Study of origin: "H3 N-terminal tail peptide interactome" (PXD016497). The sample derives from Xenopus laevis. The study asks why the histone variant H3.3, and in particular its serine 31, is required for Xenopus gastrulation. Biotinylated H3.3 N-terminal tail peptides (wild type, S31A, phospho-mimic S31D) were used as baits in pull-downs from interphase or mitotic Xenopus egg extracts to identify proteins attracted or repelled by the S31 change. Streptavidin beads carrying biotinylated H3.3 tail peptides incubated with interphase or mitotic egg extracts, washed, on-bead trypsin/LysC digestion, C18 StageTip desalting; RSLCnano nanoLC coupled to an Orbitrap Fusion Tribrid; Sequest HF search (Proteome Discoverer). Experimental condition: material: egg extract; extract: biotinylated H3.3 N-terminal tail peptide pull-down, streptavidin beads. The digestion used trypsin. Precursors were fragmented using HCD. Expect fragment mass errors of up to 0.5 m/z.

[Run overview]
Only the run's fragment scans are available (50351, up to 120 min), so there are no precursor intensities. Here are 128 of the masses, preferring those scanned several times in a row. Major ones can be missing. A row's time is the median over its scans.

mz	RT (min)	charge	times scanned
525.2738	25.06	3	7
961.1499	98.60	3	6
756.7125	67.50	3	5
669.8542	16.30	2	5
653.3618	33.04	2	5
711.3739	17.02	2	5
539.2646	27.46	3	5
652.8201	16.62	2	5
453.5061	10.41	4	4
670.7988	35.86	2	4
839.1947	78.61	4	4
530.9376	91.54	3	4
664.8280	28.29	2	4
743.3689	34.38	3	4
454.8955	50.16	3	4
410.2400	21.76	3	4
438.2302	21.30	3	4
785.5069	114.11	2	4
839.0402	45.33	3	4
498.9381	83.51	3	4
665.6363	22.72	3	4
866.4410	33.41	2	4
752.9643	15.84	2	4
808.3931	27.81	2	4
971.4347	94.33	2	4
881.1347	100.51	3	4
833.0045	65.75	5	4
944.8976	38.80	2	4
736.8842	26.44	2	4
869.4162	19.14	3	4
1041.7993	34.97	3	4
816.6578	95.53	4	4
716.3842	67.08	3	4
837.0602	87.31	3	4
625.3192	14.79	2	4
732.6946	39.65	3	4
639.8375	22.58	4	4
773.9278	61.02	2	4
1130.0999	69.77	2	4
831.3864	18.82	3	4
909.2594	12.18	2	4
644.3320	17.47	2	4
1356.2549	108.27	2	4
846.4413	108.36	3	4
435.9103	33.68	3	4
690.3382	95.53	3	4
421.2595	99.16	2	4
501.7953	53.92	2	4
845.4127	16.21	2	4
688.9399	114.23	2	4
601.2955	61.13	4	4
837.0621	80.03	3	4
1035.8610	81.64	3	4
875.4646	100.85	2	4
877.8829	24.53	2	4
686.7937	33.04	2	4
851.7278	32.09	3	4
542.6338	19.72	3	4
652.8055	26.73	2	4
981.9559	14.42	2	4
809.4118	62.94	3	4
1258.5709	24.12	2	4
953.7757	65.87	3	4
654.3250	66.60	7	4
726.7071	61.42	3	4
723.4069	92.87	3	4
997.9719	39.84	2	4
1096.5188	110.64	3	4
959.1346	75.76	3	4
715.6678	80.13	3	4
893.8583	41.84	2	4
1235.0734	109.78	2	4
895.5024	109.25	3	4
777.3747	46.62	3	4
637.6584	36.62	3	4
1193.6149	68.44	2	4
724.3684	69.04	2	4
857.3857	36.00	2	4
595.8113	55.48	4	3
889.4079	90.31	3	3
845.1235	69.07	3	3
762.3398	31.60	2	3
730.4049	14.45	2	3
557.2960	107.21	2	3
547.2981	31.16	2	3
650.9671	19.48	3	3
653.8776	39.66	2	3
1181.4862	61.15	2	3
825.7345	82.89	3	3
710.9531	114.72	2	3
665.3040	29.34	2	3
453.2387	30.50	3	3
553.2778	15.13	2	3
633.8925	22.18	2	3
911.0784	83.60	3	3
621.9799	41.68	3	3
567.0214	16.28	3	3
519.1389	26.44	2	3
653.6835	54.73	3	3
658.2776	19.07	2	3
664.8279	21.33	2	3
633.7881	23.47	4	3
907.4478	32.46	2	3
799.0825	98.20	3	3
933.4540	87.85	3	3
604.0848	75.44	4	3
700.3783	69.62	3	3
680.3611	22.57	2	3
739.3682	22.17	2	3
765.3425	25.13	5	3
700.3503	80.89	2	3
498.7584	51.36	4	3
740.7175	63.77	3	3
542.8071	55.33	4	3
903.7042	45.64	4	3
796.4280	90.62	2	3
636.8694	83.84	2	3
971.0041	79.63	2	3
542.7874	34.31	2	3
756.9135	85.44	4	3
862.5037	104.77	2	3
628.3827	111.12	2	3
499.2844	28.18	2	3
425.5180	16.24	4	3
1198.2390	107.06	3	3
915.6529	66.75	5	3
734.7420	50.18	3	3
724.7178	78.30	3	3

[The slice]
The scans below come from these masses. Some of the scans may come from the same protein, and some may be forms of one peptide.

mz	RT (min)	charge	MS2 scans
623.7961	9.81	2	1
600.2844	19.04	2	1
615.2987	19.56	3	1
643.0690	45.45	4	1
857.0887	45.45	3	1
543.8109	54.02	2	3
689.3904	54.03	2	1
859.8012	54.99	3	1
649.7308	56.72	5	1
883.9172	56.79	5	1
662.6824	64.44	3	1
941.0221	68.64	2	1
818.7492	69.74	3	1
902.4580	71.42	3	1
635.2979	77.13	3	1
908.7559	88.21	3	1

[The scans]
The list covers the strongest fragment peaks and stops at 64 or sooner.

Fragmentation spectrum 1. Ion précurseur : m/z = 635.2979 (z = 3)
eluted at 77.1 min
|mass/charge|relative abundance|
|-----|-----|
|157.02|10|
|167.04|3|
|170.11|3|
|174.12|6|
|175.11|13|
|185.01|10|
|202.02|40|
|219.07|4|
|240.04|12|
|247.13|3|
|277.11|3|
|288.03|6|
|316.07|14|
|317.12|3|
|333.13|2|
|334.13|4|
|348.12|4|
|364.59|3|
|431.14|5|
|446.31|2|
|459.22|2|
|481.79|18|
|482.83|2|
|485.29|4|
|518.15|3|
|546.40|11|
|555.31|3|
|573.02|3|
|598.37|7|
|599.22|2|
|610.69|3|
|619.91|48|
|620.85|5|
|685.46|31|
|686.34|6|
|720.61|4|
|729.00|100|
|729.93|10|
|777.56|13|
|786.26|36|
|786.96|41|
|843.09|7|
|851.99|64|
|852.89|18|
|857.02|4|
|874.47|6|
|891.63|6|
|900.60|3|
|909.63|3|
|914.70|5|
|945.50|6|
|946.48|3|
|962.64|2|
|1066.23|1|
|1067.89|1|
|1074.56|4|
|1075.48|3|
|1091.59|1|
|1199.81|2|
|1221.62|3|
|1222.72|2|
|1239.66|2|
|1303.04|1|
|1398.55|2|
Sequence: SNMDSMFEAYIGNLRR, firm, 99%
Protein: a variant or close relative of Keratin, type II cytoskeletal 8 (P08776)
What each peak is: 157.02 y1-18; 174.12 a2; 175.11 y1; 185.01 b2-17; 202.02 b2; 316.07 b3-17; 333.13 b3; 431.14 b4-17; 481.79 y8^2; 518.15 b5-17; 546.40 y9^2; 598.37 y5-17; 599.22 y5-17+i; 619.91 y10^2; 685.46 y11^2; 729.00 y12^2; 777.56 y13-18^2; 786.26 y13^2; 851.99 y14^2; 874.47 y7-17; 891.63 y7; 945.50 y8-17; 946.48 y8-17+i; 962.64 y8; 1074.56 y9-17; 1075.48 y9-17+i; 1091.59 y9; 1221.62 y10-17; 1222.72 y10-17+i

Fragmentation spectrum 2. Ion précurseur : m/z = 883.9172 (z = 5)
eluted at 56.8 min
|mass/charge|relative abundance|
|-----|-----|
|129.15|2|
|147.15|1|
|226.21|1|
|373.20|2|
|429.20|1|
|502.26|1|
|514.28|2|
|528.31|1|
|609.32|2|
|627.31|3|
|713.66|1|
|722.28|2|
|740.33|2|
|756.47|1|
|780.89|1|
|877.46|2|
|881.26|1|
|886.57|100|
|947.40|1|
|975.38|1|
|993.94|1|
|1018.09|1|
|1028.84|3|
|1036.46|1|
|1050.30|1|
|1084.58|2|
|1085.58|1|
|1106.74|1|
Sequence: ALITANVTLIGIFPFSLILTSYVYIIYTILKMPSSAARLK, tentative, 60%
Protein: Olfactory receptor (LOC121401273, A0A1L8H2B7), if the peptide is right
What each peak is: 627.31 y6-18; 886.57 b17^2; 1084.58 b21-18^2

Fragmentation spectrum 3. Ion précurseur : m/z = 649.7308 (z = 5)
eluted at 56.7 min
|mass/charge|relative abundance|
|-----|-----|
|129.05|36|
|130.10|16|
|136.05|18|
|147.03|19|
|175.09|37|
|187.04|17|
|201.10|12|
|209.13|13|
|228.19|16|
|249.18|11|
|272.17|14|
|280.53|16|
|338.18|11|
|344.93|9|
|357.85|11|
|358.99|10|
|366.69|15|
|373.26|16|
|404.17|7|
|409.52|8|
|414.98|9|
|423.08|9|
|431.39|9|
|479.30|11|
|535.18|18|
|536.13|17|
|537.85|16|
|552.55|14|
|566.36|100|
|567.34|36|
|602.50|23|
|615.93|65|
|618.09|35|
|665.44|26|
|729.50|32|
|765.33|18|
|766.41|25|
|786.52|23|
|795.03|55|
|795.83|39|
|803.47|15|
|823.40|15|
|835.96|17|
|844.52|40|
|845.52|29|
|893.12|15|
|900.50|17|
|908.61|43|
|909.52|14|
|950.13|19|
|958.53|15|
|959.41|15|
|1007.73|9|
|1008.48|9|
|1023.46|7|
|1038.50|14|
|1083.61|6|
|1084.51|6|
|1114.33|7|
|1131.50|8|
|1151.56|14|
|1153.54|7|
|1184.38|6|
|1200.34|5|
Sequence: HVDAHATLNDGVVVQVMGELSNNRQPMRR picked at isotope +1, firm, 98%
Protein: Ras GTPase-activating protein-binding protein 1 isoform X1 (g3bp1.S, A0A8J0UMJ8)
What each peak is: 175.09 y1; 209.13 a2; 280.53 b5^2 or y4^2; 366.69 b7^2; 423.08 b4 or b8^2; 479.30 y7^2; 537.85 b10^2; 566.36 b11^2; 615.93 b12^2; 665.44 b13^2; 729.50 y12^2; 795.03 y13^2; 844.52 y14^2; 908.61 y15^2; 1007.73 y17^2; 1114.33 b11-17; 1131.50 b11; 1200.34 y21^2

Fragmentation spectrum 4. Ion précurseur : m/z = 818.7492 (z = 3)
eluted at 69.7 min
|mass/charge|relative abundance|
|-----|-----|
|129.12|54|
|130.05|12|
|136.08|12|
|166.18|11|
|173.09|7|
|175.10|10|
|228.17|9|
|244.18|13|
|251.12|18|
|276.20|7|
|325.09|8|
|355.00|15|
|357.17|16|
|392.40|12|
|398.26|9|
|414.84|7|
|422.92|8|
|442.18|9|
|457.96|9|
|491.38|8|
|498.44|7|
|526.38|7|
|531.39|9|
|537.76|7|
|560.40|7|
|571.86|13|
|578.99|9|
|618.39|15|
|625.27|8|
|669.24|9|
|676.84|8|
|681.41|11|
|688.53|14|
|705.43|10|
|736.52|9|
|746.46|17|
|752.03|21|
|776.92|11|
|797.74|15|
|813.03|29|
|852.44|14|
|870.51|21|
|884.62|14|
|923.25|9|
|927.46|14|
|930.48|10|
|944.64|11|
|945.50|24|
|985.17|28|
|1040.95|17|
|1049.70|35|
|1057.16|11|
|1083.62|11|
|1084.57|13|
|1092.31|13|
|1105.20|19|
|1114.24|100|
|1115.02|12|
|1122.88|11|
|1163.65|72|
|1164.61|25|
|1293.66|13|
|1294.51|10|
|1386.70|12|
Sequence: KVEEDDALSRFIAFSGEGQSLR, firm, 99%
Protein: a variant or close relative of Ubiquitin recognition factor in ER-associated degradation protein 1 (ufd1.L, Q6INJ6)
What each peak is: 175.10 y1; 228.17 b2; 357.17 b3; 526.38 y10^2; 560.40 y5; 746.46 y7; 813.03 precursor-18^3; 927.46 y17^2; 985.17 y18^2; 1049.70 y19^2; 1105.20 y20-18^2; 1114.24 y20^2; 1163.65 y21^2

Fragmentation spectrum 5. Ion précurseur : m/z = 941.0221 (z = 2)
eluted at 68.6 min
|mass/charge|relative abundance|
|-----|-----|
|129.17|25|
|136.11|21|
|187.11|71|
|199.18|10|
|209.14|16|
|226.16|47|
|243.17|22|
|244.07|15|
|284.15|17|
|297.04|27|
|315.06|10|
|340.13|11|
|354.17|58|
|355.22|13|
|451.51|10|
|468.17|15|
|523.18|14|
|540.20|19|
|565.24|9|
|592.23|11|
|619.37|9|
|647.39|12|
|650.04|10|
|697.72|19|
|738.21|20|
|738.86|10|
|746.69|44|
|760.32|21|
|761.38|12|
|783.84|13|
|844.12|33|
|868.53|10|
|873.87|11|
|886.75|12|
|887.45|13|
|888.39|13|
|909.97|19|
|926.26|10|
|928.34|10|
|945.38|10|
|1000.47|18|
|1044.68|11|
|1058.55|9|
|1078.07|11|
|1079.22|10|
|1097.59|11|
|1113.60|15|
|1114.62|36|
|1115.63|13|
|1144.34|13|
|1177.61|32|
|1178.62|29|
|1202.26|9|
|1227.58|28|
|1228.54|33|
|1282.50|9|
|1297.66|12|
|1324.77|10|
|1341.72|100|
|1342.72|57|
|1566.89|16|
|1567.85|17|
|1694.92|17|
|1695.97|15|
Sequence: IGLLGQPAHLNINPQQPA, firm, 99%
Protein: Inositol 1,4,5-trisphosphate receptor (LOC108714625, A0A8J1MY62)
What each peak is: 187.11 y2; 284.15 b3; 297.04 y3-18; 315.06 y3; 523.18 y5-17; 540.20 y5; 565.24 b6-17; 887.45 b9; 1000.47 b10; 1097.59 b11-17; 1114.62 b11; 1115.63 b11+i; 1227.58 b12; 1324.77 b13-17; 1341.72 b13; 1342.72 b13+i; 1566.89 b15; 1567.85 b15+i; 1694.92 b16; 1695.97 b16+i

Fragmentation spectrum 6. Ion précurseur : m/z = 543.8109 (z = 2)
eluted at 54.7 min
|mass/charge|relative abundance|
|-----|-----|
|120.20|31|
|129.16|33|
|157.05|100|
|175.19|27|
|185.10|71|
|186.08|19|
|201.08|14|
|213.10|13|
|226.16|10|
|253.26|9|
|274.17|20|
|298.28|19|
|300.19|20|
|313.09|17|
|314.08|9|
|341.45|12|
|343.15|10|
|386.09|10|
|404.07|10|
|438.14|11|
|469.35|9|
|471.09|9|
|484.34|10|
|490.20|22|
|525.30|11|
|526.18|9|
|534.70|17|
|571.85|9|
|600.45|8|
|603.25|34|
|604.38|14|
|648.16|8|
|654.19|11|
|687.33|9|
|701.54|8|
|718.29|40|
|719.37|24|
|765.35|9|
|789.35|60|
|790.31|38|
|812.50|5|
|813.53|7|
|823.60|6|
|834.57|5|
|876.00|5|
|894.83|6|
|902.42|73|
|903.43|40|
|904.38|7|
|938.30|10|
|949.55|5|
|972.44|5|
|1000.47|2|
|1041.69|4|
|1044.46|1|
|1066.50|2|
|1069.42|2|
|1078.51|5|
Sequence: AILADLSEVR, firm, 99%
Protein: Protein brambleberry isoform X1 (XB5759208.L, A0A8J1L072)
What each peak is: 157.05 a2; 175.19 y1; 185.10 b2; 274.17 y2; 298.28 b3; 386.09 y3-17 or y7-18^2; 484.34 b5; 490.20 y4; 534.70 precursor-18^2; 603.25 y5; 604.38 y5+i; 718.29 y6; 719.37 y6+i; 789.35 y7; 790.31 y7+i; 813.53 b8; 902.42 y8; 903.43 y8+i

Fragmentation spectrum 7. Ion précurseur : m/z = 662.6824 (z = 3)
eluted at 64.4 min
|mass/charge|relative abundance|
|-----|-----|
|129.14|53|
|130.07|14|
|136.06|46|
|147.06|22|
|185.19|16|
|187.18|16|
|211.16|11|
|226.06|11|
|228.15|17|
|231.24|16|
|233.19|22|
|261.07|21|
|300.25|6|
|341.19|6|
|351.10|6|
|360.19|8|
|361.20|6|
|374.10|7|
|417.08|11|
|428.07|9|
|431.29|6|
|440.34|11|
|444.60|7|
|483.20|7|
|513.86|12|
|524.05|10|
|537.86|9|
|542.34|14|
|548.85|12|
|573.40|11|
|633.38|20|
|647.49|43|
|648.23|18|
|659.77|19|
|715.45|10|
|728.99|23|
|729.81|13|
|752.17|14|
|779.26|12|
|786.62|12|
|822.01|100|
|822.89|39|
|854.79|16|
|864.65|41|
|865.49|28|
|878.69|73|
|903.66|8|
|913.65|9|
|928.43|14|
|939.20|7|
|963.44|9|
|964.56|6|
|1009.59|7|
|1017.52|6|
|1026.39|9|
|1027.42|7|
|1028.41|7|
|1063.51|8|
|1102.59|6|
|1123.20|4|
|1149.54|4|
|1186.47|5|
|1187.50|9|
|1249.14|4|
Sequence: LRRDSPEGDGPIYEGLVL, firm, 99%
Protein: Vacuolar protein sorting-associated protein 35 (vps35.S, Q5FWV1)
What each peak is: 136.06 imm Y; 231.24 y2; 428.07 b7^2; 513.86 b9^2; 542.34 b10^2; 647.49 b12^2; 728.99 b13^2; 822.01 b15^2; 878.69 b16^2; 903.66 y8; 1009.59 b9-17; 1026.39 b9; 1027.42 b9+i

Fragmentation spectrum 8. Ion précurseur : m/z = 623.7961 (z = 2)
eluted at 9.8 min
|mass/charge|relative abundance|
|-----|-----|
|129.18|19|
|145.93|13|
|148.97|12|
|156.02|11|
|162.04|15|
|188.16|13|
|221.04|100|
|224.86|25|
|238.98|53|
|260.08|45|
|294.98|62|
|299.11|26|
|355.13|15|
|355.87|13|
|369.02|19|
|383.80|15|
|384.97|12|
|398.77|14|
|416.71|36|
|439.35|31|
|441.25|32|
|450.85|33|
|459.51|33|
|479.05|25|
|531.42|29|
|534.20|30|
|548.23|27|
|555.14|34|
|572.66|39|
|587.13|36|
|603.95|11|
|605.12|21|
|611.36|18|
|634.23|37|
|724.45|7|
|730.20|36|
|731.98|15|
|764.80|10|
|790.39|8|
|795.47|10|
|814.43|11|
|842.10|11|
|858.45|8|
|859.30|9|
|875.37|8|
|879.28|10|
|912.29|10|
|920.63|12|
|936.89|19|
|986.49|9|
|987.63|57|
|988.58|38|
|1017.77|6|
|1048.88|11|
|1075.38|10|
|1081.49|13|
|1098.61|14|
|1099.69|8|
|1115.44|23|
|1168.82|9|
Sequence: MQEQQADIQR, firm, 99%
Protein: Dynactin subunit 1 (dctn1, Q6PCJ1)
What each peak is: 260.08 b2; 531.42 y4; 730.20 y6; 814.43 b7-17; 858.45 y7; 987.63 y8; 988.58 y8+i; 1098.61 y9-17; 1099.69 y9-17+i; 1115.44 y9

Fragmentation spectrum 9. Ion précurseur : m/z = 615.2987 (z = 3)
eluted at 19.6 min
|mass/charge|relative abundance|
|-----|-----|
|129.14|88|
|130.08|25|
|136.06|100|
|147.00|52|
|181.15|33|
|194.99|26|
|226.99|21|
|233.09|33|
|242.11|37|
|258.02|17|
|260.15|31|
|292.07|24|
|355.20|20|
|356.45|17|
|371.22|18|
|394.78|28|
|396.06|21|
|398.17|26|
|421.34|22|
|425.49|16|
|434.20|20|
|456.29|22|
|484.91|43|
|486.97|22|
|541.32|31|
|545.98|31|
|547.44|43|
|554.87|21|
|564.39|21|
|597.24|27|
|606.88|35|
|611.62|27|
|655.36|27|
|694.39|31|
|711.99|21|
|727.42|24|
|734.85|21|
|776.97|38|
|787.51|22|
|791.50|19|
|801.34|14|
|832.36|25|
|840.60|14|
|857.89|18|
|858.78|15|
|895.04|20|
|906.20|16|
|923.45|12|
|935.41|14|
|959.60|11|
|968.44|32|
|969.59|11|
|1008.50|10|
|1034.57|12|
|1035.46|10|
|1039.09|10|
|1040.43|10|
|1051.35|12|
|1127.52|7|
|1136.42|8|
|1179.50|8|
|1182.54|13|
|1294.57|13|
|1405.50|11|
Sequence: YQELQTSAGRYGDDLK, firm, 99%
Protein: Keratin, type II cytoskeletal 8 (P08776) (or a close relative)
What each peak is: 129.14 y1-18; 136.06 imm Y; 147.00 y1; 242.11 y2-18; 260.15 y2; 292.07 b2; 541.32 y10^2; 547.44 y5; 776.97 y14^2; 923.45 y8; 1182.54 y11

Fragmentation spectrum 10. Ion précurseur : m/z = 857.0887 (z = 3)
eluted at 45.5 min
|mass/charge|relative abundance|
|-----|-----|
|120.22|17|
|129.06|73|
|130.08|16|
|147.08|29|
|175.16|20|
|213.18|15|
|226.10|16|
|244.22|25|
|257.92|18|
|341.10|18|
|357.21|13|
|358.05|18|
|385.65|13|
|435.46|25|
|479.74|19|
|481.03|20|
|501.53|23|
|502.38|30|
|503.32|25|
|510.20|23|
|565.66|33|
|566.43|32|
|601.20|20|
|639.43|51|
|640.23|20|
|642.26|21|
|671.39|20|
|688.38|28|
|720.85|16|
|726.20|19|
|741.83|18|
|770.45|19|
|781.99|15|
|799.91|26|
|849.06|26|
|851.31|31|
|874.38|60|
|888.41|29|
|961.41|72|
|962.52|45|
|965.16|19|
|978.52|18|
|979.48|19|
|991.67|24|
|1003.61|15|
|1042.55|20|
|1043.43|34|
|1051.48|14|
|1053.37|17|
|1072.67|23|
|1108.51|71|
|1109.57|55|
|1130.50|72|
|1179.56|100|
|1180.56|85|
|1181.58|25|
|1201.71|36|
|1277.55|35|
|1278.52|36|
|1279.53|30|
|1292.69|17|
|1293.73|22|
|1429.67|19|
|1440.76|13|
Sequence: KVEEDDTANQFIAFSGEGQSLRK, firm, 99%
Protein: Ubiquitin recognition factor in ER-associated degradation protein 1 (ufd1.L, Q6INJ6)
What each peak is: 129.06 y1-18; 147.08 y1; 357.21 b3; 503.32 y4; 565.66 b10^2; 601.20 b5; 639.43 b11^2; 671.39 y6-17; 688.38 y6; 720.85 y13^2; 851.31 precursor-18^3; 874.38 y8; 888.41 b8; 961.41 y9; 962.52 y9+i; 1042.55 y19^2; 1108.51 y10; 1109.57 y10+i; 1130.50 b10; 1179.56 y11; 1180.56 y11+i; 1277.55 b11; 1292.69 y12

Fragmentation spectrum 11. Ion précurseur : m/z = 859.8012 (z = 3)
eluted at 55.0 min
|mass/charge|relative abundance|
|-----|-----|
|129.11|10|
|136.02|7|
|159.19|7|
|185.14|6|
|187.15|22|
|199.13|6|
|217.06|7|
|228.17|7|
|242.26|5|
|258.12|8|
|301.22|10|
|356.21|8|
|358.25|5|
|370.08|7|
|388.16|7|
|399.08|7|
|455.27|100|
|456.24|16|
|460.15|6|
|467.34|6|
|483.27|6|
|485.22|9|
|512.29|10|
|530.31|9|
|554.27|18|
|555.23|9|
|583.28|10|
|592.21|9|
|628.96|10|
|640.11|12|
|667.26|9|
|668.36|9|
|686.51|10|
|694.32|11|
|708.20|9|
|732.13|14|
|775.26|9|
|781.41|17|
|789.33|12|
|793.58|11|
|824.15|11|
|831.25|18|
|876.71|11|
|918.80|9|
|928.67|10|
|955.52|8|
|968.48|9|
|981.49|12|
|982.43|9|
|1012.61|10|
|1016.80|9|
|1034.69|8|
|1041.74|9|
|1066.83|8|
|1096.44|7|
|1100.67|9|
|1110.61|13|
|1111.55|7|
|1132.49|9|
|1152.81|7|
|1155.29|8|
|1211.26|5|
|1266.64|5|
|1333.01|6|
Sequence: SVSNLQKPTPSISQESINLVPGGPK, firm, 99%
Protein: Protein PRRC2B-like isoform X1 (LOC108698868, A0A8J1LH59)
What each peak is: 129.11 y1-18; 159.19 a2; 187.15 b2; 228.17 y5^2; 301.22 y3; 358.25 y4; 370.08 b4-18; 388.16 b4; 455.27 y5; 456.24 y5+i; 483.27 b5-18; 554.27 y6; 667.26 y7; 781.41 y8; 955.52 b9; 981.49 y10; 982.43 y10+i; 1012.61 b19^2; 1034.69 b10-18; 1110.61 y11; 1152.81 y22^2

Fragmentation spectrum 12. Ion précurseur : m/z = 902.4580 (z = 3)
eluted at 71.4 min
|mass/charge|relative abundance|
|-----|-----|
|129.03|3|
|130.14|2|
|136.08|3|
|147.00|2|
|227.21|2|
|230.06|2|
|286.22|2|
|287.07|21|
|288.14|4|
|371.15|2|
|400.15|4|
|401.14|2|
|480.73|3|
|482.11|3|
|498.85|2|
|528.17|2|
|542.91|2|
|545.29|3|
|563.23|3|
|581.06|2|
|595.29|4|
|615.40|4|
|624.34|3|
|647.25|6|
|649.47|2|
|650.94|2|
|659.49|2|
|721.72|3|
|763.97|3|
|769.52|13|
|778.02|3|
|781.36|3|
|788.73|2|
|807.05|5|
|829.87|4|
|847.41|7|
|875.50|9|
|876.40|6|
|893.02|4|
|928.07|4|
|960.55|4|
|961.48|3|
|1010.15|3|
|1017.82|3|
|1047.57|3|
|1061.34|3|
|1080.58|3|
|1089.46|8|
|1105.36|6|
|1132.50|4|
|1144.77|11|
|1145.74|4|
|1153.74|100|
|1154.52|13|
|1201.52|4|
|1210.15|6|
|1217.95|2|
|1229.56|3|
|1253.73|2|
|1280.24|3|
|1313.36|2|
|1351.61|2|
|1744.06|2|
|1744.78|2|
Sequence: (ac)-MLLPSSGPHGPNEEGTVLSIGETGRK, firm, 99%
Protein: Ras GTPase-activating protein-binding protein 1 isoform X1 (g3bp1.S, A0A8J0UMJ8)
What each peak is: 129.03 y1-18; 147.00 y1; 286.22 y2-17; 287.07 b2; 400.15 b3; 480.73 y9^2; 647.25 y6; 769.52 y23^3; 847.41 y8; 960.55 y9; 961.48 y9+i; 1144.77 y23-18^2; 1153.74 y23^2; 1210.15 y24^2; 1280.24 b25^2

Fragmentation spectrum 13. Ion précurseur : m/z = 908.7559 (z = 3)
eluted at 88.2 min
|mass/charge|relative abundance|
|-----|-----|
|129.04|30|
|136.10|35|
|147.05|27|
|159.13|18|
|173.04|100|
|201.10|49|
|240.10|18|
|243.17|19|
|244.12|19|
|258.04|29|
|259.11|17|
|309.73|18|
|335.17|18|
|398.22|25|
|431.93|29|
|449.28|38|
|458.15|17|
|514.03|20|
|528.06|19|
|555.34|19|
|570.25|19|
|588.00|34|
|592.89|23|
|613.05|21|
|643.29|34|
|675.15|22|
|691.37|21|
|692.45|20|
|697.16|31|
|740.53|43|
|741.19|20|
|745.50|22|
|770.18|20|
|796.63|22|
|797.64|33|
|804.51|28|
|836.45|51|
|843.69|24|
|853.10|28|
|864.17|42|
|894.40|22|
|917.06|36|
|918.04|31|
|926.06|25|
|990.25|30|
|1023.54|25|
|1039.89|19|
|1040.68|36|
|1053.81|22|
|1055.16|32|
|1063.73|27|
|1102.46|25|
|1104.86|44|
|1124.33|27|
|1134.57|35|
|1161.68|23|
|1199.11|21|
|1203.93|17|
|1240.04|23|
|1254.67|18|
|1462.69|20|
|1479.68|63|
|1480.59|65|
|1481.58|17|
Sequence: SLQESAEEEELPMFHYIEINGMK, firm, 99%
Protein: Origin recognition complex subunit 1 (orc1.L, P70049)
What each peak is: 129.04 y1-18; 136.10 imm Y; 147.05 y1; 173.04 a2; 201.10 b2; 335.17 y3; 449.28 y4; 458.15 b4; 691.37 y6; 740.53 y12^2; 745.50 b7; 804.51 y7; 926.06 y15^2; 990.25 y16^2; 1055.16 y17^2; 1104.86 y9; 1479.68 y12; 1480.59 y12+i

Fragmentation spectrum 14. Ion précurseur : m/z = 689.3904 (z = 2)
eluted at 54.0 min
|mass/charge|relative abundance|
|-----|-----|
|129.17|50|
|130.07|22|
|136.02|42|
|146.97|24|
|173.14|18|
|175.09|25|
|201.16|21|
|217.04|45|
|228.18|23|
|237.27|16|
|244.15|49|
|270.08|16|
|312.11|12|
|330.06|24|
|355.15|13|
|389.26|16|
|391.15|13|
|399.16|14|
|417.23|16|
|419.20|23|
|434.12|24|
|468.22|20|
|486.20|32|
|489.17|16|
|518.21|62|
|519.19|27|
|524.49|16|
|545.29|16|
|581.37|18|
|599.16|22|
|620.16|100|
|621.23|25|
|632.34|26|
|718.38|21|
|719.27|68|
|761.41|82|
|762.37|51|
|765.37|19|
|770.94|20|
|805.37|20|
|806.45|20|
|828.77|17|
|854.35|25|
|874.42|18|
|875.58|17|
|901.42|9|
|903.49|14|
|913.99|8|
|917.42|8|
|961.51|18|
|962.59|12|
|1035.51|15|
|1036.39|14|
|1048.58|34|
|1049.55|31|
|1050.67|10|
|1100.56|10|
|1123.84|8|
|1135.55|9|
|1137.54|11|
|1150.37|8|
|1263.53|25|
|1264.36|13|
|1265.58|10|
Sequence: TDLSSLPALHVPK, firm, 99%
Protein: Dynactin subunit 1 (dctn1, Q6PCJ1)
What each peak is: 129.17 y1-18; 146.97 y1; 217.04 b2; 244.15 y2; 312.11 b3-18; 330.06 b3; 389.26 a4; 399.16 b4-18; 417.23 b4; 486.20 b5-18; 518.21 b10^2; 581.37 y11^2; 599.16 b6-18; 761.41 y7; 762.37 y7+i; 874.42 y8; 961.51 y9; 962.59 y9+i; 1035.51 b10; 1048.58 y10

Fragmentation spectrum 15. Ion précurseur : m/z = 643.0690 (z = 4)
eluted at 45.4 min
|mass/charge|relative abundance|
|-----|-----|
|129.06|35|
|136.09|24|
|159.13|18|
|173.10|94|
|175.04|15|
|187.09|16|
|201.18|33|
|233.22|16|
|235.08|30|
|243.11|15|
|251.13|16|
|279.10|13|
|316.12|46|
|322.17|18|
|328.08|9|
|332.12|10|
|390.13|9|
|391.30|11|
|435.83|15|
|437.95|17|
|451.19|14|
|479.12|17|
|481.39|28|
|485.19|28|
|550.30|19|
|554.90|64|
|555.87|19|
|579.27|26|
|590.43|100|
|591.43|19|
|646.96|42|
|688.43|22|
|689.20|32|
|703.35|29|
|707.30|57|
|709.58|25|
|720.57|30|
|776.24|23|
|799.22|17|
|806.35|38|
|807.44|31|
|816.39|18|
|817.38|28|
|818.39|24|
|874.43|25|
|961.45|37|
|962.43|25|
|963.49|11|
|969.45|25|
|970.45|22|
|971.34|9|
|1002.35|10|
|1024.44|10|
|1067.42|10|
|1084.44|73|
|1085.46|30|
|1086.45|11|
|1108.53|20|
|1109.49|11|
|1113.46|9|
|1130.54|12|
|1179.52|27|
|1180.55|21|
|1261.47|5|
Same neutral mass as scan 10, at another charge and at about the same time. Recurring here: scan 10's b10, y6, y8, y9, y10, y11 and y13^2.
Sequence: KVEEDDTANQFIAFSGEGQSLRK, good, 90%
Protein: Ubiquitin recognition factor in ER-associated degradation protein 1 (ufd1.L, Q6INJ6)
What each peak is: 129.06 y1-18; 316.12 y5^2; 481.39 y9^2; 554.90 y10^2; 590.43 y11^2; 646.96 y12^2; 688.43 y6; 720.57 y13^2; 817.38 y7; 874.43 y8; 961.45 y9; 962.43 y9+i; 1002.35 b9; 1108.53 y10; 1109.49 y10+i; 1113.46 b10-17; 1130.54 b10; 1179.52 y11; 1180.55 y11+i

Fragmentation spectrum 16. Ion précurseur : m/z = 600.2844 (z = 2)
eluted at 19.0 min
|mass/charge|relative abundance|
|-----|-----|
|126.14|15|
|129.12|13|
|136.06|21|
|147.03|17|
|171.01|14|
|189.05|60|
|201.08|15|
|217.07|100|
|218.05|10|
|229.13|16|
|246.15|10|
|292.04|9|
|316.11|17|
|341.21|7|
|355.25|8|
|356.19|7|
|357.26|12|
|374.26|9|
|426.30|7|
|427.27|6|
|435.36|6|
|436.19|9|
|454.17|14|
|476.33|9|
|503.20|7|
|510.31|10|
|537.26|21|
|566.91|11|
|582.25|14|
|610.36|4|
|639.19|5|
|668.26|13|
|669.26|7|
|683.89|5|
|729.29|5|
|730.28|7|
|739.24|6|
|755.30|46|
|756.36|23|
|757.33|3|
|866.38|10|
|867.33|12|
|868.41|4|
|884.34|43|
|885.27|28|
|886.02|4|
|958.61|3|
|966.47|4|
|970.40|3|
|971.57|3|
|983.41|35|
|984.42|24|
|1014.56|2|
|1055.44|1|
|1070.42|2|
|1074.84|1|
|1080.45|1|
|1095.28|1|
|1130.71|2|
Sequence: SEVESMYQVK, firm, 99%
Protein: a variant or close relative of Keratin, type II cytoskeletal 8 (P08776)
What each peak is: 129.12 y1-18; 136.06 imm Y; 147.03 y1; 189.05 a2; 217.07 b2; 229.13 y2-17; 246.15 y2; 316.11 b3; 374.26 y3; 537.26 y4; 668.26 y5; 755.30 y6; 756.36 y6+i; 866.38 y7-18; 867.33 y7-17; 868.41 y7-17+i; 884.34 y7; 885.27 y7+i; 966.47 y8-17; 983.41 y8; 984.42 y8+i

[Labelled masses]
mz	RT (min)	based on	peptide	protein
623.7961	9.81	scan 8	MQEQQADIQR	dctn1
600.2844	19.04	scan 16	SEVESMYQVK	a variant or close relative of Keratin, type II cytoskeletal 8 (P08776)
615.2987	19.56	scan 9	YQELQTSAGRYGDDLK	Keratin, type II cytoskeletal 8 (P08776) (or a close relative)
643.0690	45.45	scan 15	KVEEDDTANQFIAFSGEGQSLRK	ufd1.L
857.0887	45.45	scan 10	KVEEDDTANQFIAFSGEGQSLRK	ufd1.L
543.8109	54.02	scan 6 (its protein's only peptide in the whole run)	AILADLSEVR	Protein brambleberry isoform X1 (A0A8J1L072) (rests on one peptide)
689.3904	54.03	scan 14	TDLSSLPALHVPK	dctn1
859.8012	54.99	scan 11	SVSNLQKPTPSISQESINLVPGGPK	Protein PRRC2B-like isoform X1 (A0A8J1LH59)
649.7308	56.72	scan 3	HVDAHATLNDGVVVQVMGELSNNRQPMRR picked at isotope +1	g3bp1.S
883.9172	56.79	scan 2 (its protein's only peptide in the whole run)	ALITANVTLIGIFPFSLILTSYVYIIYTILKMPSSAARLK (uncertain)	Olfactory receptor (A0A1L8H2B7), if the peptide is right (rests on one peptide)
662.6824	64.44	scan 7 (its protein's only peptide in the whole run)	LRRDSPEGDGPIYEGLVL	vps35.S (rests on one peptide)
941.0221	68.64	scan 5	IGLLGQPAHLNINPQQPA	Inositol 1,4,5-trisphosphate receptor (A0A8J1MY62)
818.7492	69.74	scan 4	KVEEDDALSRFIAFSGEGQSLR	a variant or close relative of ufd1.L
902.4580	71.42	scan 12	(ac)-MLLPSSGPHGPNEEGTVLSIGETGRK	g3bp1.S
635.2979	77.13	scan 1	SNMDSMFEAYIGNLRR	a variant or close relative of Keratin, type II cytoskeletal 8 (P08776)
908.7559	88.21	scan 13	SLQESAEEEELPMFHYIEINGMK	orc1.L

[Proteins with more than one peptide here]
- Scans 1, 9 and 16: 3 peptides of Keratin, type II cytoskeletal 8 (P08776) or of its close relatives.
- Scans 3 and 12: 2 peptides of Ras GTPase-activating protein-binding protein 1 isoform X1 (g3bp1.S, A0A8J0UMJ8). These scans cover residues 2-27 and 112-140 of its 503 residues.
- Scans 4, 10 and 15: 2 peptides of Ubiquitin recognition factor in ER-associated degradation protein 1 (ufd1.L, Q6INJ6) or of its close relatives.
- Scans 8 and 14: 2 peptides of Dynactin subunit 1 (dctn1, Q6PCJ1). These scans cover residues 223-232 and 1075-1087 of its 1232 residues.